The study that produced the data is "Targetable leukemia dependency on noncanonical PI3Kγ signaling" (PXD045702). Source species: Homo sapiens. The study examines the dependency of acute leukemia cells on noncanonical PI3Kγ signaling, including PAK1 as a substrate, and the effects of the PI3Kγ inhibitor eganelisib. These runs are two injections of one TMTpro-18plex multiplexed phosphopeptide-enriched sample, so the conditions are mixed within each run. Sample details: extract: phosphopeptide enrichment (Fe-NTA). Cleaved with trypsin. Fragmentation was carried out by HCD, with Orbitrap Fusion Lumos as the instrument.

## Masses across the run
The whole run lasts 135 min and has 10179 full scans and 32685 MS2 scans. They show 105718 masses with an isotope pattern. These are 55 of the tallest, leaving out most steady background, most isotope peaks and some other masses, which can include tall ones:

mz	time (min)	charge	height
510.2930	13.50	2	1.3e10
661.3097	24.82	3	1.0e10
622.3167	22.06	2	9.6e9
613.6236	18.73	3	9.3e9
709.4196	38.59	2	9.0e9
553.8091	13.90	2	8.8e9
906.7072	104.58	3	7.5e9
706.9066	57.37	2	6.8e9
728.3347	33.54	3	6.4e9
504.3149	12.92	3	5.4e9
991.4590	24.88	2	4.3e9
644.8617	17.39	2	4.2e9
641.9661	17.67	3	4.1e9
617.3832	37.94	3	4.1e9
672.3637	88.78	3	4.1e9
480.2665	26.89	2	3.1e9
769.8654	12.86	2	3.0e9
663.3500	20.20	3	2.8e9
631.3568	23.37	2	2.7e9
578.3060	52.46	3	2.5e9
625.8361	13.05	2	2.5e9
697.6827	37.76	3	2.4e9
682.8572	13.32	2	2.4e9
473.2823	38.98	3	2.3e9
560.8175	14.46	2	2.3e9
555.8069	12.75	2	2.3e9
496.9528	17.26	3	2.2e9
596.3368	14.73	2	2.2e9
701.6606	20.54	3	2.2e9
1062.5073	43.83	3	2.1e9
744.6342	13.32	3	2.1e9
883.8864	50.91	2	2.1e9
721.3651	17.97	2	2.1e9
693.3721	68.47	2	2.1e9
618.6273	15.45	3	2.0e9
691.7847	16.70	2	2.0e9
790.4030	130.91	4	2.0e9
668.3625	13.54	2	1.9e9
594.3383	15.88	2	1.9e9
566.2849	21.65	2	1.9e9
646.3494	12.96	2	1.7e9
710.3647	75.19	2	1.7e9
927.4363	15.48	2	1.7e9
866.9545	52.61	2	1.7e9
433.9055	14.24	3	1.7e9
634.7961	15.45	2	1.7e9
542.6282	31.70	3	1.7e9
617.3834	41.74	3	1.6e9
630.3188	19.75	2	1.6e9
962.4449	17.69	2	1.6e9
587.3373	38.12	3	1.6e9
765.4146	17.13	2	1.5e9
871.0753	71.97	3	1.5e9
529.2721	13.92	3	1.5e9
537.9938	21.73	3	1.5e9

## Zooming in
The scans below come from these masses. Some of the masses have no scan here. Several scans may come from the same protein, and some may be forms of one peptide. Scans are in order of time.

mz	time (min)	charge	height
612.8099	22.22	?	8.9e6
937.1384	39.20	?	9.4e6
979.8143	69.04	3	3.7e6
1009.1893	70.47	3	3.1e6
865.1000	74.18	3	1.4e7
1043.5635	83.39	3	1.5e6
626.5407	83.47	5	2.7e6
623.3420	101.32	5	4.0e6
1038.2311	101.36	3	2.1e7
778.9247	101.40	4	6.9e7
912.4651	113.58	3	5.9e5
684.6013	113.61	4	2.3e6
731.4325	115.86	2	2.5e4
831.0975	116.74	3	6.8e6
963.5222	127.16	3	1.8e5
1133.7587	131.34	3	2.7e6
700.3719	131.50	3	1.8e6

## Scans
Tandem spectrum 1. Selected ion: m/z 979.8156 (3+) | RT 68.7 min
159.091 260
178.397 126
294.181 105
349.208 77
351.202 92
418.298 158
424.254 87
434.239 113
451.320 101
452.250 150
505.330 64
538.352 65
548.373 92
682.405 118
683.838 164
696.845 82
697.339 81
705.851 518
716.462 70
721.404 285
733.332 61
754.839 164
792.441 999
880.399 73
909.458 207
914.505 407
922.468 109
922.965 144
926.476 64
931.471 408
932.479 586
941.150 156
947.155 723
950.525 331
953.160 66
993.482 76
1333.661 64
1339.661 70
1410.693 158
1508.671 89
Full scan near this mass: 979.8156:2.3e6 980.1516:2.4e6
Assigned peaks:
159.091	W immonium
294.181	internal PPV
349.208	y6-H3PO4^2
351.202	internal PPVG
418.298	b1
452.250	internal PPVGT
505.330	b2
705.851	y13-H3PO4^2
721.404	b4
754.839	y13^2
792.441	b5
931.471	y18-H3PO4^2
947.155	parent-H3PO4^3
1410.693	y13-H3PO4
1508.671	y13
Proposed sequence: (tmtpro)-ISSEAWPPVGTPPSSESEPVRTS(ph)R
Conf.: about even, 40%
Runners-up: (tmtpro)-ISSEAWPPVGTPPSSESEPVRT(ph)SR (less likely, 25%); (tmtpro)-ISSEAWPPVGTPPSSES(ph)EPVRTSR (less likely, 5%); (tmtpro)-ISSEAWPPVGTPPSS(ph)ESEPVRTSR (less likely, 5%)

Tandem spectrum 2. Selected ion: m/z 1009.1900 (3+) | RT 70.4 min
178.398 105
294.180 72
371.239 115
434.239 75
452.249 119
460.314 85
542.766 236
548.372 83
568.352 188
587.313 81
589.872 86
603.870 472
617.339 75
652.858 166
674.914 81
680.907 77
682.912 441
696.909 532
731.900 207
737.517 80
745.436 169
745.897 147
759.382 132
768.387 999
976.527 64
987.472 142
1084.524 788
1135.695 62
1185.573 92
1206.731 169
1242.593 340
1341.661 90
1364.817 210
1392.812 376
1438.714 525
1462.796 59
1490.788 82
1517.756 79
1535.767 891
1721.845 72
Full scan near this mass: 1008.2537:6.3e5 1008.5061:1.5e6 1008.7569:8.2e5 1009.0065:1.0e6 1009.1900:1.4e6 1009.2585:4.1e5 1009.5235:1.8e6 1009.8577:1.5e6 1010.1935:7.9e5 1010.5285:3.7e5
Assigned peaks:
294.180	internal PPV
371.239	y3
452.249	internal PPVGT
460.314	b3-H3PO4^2
542.766	y10^2
568.352	b5-H3PO4^2
587.313	y5
603.870	b6-H3PO4^2
617.339	b5^2
652.858	b6^2
696.909	b7-H3PO4^2
737.517	b1
745.436	b8-H3PO4^2
745.897	b7^2
759.382	y15-H2O^2
768.387	y15^2
976.527	parent-H3PO4^3
987.472	y9
1084.524	y10
1135.695	b5-H3PO4
1185.573	y11
1206.731	b6-H3PO4
1242.593	y12
1341.661	y13
1392.812	b7-H3PO4
1438.714	y14
1462.796	a7
1490.788	b7
1517.756	y15-H2O
1535.767	y15
1721.845	y16
Proposed sequence: (tmtpro)-K(tmtpro)IS(ph)SEAWPPVGTPPSSESEPVR
Conf.: highly likely, 90%
Runners-up: (tmtpro)-K(tmtpro)ISS(ph)EAWPPVGTPPSSESEPVR (less likely, 5%)

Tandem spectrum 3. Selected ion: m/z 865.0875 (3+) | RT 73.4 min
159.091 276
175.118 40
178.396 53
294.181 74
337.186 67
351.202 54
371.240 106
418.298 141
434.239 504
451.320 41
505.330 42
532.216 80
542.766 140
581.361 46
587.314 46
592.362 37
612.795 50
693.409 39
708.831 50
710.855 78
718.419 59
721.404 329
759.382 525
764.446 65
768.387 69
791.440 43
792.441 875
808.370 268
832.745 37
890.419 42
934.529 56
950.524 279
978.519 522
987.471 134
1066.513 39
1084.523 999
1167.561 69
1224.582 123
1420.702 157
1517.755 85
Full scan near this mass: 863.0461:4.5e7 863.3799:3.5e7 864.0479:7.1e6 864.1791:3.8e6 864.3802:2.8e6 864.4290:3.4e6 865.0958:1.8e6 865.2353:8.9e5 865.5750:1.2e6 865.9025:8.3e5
Relative to scan 2, the neutral mass is about 432.31 Da lighter. Recurring here: scan 2's y3, y5, y9, y10 and y10^2.
Assigned peaks:
159.091	W immonium
175.118	y1
294.181	internal PPV
351.202	internal PPVG
371.240	y3
418.298	b1
505.330	b2
532.216	internal PPVGT(ph)
542.766	y10^2
587.314	y5
592.362	b3
612.795	y12-H3PO4^2
693.409	a4
710.855	y14-H3PO4^2
721.404	b4
759.382	y15-H3PO4^2
764.446	a5
792.441	b5
808.370	y15^2
890.419	y8
950.524	a6
978.519	b6
987.471	y9
1066.513	y10-H2O
1084.523	y10
1167.561	y11-H3PO4
1224.582	y12-H3PO4
1420.702	y14-H3PO4
1517.755	y15-H3PO4
Proposed sequence: (tmtpro)-ISSEAWPPVGT(ph)PPSSESEPVR
Conf.: almost certain, 99%
Runners-up: none in contention

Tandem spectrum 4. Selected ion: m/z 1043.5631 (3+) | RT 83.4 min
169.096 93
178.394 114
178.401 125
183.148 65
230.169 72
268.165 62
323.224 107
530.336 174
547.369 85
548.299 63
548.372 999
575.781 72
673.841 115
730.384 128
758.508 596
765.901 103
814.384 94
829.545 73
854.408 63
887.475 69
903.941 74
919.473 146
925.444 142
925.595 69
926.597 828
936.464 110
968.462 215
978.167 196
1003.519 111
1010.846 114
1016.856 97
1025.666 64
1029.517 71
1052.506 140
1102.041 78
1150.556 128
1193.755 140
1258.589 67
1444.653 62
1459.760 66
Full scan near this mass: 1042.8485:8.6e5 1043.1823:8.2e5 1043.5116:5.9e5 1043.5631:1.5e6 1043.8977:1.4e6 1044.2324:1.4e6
Assigned peaks:
169.096	internal AP
268.165	internal PAV
530.336	b2-H3PO4
548.372	y2
575.781	b7^2
673.841	b9^2
730.384	b10^2
758.508	y4
765.901	b11^2
829.545	y5
854.408	b4
903.941	b13^2
919.473	b14-H3PO4^2
925.444	b5
926.597	y6
968.462	b14^2
1003.519	b16-H3PO4^2
1025.666	y7
1052.506	b16^2
1102.041	b17^2
1150.556	b7
1193.755	y9
1459.760	b10
Proposed sequence: (tmtpro)-RS(ph)PEAPQPVIAM(ox)EEPAVPAPLPK(tmtpro)
Conf.: almost certain, 99%
Runners-up: none in contention

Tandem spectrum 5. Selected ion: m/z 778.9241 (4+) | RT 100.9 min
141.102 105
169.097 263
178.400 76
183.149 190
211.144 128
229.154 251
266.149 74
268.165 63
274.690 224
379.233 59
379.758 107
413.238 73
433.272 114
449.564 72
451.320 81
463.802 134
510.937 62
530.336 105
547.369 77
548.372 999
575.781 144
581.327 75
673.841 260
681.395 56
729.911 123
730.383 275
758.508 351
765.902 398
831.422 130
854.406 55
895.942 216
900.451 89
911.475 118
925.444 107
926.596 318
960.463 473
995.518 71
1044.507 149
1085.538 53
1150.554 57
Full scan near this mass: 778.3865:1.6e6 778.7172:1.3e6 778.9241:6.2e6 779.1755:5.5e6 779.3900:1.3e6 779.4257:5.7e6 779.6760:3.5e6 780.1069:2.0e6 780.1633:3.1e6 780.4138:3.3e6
Relative to scan 4, the neutral mass is about 16.00 Da lighter. Shared peaks include scan 4's b7, b7^2, b9^2, b10^2, b11^2, y2, y4 and y6. Moved by the same mass, divided by the ion's charge: scan 4's b13^2 to 895.942, b14^2 to 960.463, b16^2 to 1044.507.
Assigned peaks:
141.102	internal AP-CO
169.097	internal AP
183.149	internal PL-CO
211.144	internal PL
266.149	internal PAP
268.165	internal PAV
274.690	y2^2
379.233	internal PAPL
379.758	y4^2
451.320	y1
463.802	y6^2
530.336	b2-H3PO4
548.372	y2
575.781	b7^2
673.841	b9^2
681.395	b10-H3PO4^2
730.383	b10^2
758.508	y4
765.902	b11^2
831.422	b12^2
854.406	b4
895.942	b13^2
911.475	b14-H3PO4^2
925.444	b5
926.596	y6
960.463	b14^2
995.518	b16-H3PO4^2
1044.507	b16^2
1085.538	b17-NH3^2
1150.554	b7
Proposed sequence: (tmtpro)-RS(ph)PEAPQPVIAMEEPAVPAPLPK(tmtpro)
Conf.: almost certain, 99%
Runners-up: none in contention

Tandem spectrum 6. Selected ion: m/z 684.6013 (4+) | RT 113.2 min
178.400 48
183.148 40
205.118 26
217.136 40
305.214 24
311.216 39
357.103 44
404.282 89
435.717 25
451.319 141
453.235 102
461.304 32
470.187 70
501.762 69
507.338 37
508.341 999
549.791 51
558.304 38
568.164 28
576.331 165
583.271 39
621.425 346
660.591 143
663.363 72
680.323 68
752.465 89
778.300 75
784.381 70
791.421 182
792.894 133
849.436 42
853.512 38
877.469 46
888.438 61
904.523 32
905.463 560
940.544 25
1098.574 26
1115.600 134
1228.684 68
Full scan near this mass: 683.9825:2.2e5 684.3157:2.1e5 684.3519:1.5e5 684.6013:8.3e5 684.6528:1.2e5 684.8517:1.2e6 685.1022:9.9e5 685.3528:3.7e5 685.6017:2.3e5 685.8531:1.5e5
Assigned peaks:
305.214	cleaved tag
311.216	y3^2
404.282	b1
451.319	y1
461.304	b2
508.341	y2
576.331	b3
621.425	y3
663.363	b4
752.465	y4
791.421	b5
853.512	y5
877.469	a6
888.438	b6-NH3
905.463	b6
940.544	y6
1098.574	b8-NH3
1115.600	b8
1228.684	b9
Proposed sequence: (tmtpro)-VGDSQNPLLS(ph)DGDLSTMIGK(tmtpro)
Conf.: almost certain, 98%
Runners-up: none in contention

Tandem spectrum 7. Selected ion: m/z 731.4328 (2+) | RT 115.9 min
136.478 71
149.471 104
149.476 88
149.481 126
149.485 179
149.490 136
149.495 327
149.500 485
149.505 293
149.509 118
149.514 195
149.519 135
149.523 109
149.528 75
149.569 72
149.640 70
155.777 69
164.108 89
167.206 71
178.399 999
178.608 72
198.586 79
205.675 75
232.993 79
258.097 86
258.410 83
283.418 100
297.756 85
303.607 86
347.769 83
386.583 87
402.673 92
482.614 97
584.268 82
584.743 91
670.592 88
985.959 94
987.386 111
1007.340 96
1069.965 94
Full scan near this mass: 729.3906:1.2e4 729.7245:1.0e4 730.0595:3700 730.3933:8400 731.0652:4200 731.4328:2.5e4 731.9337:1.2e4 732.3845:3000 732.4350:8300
Assigned peaks: -
Proposed sequence: no peptide assigned

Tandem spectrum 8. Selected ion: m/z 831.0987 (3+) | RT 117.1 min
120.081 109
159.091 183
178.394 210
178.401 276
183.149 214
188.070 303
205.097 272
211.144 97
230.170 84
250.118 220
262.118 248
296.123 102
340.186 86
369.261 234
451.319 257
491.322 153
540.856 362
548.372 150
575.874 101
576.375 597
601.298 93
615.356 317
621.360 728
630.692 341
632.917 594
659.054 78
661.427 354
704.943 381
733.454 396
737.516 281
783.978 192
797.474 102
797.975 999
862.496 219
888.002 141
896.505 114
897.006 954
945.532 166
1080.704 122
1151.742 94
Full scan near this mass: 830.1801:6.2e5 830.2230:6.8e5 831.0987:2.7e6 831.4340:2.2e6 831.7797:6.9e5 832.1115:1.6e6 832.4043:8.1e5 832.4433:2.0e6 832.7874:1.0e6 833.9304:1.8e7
Assigned peaks:
120.081	F immonium
159.091	W immonium
183.149	internal PL-CO
205.097	y1
211.144	internal PL
262.118	y2
340.186	internal PLE
369.261	b1^2
491.322	b3^2
540.856	b4^2
576.375	b5^2
601.298	y5
632.917	b6^2
661.427	b7^2
704.943	b8^2
733.454	b9^2
737.516	b1
797.975	b10^2
862.496	b11^2
897.006	b12-H3PO4^2
945.532	b13-H3PO4^2
1080.704	b4
1151.742	b5
Proposed sequence: (tmtpro)-K(tmtpro)PFVALGSGEES(ph)PLEGW
Conf.: almost certain, 99%
Runners-up: none in contention

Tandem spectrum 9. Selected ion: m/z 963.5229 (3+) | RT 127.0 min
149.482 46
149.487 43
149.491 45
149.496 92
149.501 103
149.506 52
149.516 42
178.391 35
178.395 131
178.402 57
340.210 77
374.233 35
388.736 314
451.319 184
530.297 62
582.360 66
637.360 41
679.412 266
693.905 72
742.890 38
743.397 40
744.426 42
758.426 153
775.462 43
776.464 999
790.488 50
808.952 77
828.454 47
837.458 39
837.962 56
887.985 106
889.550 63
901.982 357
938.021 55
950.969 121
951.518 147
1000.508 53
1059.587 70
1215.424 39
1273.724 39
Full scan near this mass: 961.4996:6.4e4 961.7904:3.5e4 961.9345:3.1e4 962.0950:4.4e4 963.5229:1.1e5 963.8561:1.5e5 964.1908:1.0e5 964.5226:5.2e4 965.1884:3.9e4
Assigned peaks:
340.210	y3^2
388.736	y4^2
451.319	y1
530.297	b7-H3PO4^2
582.360	y2
637.360	b9-H3PO4^2
679.412	y3
693.905	b10-H3PO4^2
742.890	b10^2
743.397	b10^2 isotope
758.426	b11-H3PO4^2
776.464	y4
790.488	b4-H3PO4
808.952	b12-H3PO4^2
837.458	b13-H3PO4^2
837.962	b13-H3PO4^2 isotope
889.550	y5
901.982	b14-H3PO4^2
950.969	b14^2
951.518	b15-H3PO4^2
1000.508	b15^2
1059.587	b7-H3PO4
1273.724	b9-H3PO4
Proposed sequence: (tmtpro)-S(ph)RIFPGDTILETGEVIPPMK(tmtpro)
Conf.: almost certain, 99%
Runners-up: none in contention

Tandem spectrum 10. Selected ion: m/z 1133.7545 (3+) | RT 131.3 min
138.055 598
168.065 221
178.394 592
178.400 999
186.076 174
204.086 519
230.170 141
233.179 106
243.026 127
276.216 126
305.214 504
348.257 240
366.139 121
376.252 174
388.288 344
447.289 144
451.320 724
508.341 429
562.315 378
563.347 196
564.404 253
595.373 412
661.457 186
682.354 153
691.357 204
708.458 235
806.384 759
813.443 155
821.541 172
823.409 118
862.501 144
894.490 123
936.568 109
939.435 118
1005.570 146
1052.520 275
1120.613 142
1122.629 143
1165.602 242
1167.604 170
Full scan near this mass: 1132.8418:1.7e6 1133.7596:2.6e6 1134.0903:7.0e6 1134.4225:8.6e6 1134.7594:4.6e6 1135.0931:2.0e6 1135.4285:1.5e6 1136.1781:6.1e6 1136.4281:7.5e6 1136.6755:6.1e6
Assigned peaks: -
Proposed sequence: no reliable match

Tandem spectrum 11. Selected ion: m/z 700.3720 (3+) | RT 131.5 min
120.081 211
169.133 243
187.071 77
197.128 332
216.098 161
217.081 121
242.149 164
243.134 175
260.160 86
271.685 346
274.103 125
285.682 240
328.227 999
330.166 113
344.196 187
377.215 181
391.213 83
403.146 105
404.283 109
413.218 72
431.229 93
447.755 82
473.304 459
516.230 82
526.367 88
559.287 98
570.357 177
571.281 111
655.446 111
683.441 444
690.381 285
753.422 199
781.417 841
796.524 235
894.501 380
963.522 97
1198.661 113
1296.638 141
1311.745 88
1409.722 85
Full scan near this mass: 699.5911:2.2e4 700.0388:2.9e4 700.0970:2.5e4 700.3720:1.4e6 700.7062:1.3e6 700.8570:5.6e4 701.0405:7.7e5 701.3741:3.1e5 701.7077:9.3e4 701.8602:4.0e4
Assigned peaks:
120.081	F immonium
169.133	internal PV-CO
187.071	internal EG
197.128	internal PV
216.098	internal SQ
217.081	internal SE
242.149	y2-H2O
243.134	y2-NH3
260.160	y2
274.103	internal SEG
330.166	y3-NH3
344.196	internal PVF
403.146	internal SEGE
404.283	b1
431.229	internal PVFS
473.304	b2-H3PO4
559.287	internal PVFSQ
570.357	b3-H3PO4
571.281	b2
683.441	b4-H3PO4
690.381	y6
753.422	a4
781.417	b4
796.524	b5-H3PO4
894.501	b5
963.522	b6-H2O
1198.661	b9-H3PO4
1296.638	b9
1311.745	b10-H3PO4
1409.722	b10
Proposed sequence: (tmtpro)-VS(ph)PLLSEGELPVFSQL
Conf.: almost certain, 99%
Runners-up: none in contention

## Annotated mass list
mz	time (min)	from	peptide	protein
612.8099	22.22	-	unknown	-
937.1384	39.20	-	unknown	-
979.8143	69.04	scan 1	(tmtpro)-ISSEAWPPVGTPPSSESEPVRTS(ph)R (site uncertain)	HCLS1
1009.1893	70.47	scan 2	(tmtpro)-K(tmtpro)IS(ph)SEAWPPVGTPPSSESEPVR (site uncertain)	HCLS1
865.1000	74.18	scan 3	(tmtpro)-ISSEAWPPVGT(ph)PPSSESEPVR	HCLS1
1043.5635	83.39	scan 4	(tmtpro)-RS(ph)PEAPQPVIAM(ox)EEPAVPAPLPK(tmtpro)	HCLS1
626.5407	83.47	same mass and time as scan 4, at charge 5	(tmtpro)-RS(ph)PEAPQPVIAM(ox)EEPAVPAPLPK(tmtpro)	HCLS1
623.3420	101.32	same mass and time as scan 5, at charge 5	(tmtpro)-RS(ph)PEAPQPVIAMEEPAVPAPLPK(tmtpro)	HCLS1
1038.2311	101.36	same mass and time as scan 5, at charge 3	(tmtpro)-RS(ph)PEAPQPVIAMEEPAVPAPLPK(tmtpro)	HCLS1
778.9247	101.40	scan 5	(tmtpro)-RS(ph)PEAPQPVIAMEEPAVPAPLPK(tmtpro)	HCLS1
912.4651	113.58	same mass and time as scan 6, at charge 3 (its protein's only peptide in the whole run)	(tmtpro)-VGDSQNPLLS(ph)DGDLSTMIGK(tmtpro)	GTF2B (rests on one peptide)
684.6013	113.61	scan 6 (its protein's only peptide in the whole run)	(tmtpro)-VGDSQNPLLS(ph)DGDLSTMIGK(tmtpro)	GTF2B (rests on one peptide)
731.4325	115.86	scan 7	unknown	-
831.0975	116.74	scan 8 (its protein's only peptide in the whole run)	(tmtpro)-K(tmtpro)PFVALGSGEES(ph)PLEGW	DUS2 (rests on one peptide)
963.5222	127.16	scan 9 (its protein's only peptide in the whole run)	(tmtpro)-S(ph)RIFPGDTILETGEVIPPMK(tmtpro)	NDUFB6 (rests on one peptide)
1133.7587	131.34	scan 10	unknown	-
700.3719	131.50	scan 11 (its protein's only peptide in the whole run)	(tmtpro)-VS(ph)PLLSEGELPVFSQL	ZNF414 (rests on one peptide)

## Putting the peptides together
- Scans 1, 2, 3, 4 and 5: 4 peptides of Hematopoietic lineage cell-specific protein (HCLS1, P14317). These scans cover residues 274-321 of its 486 residues.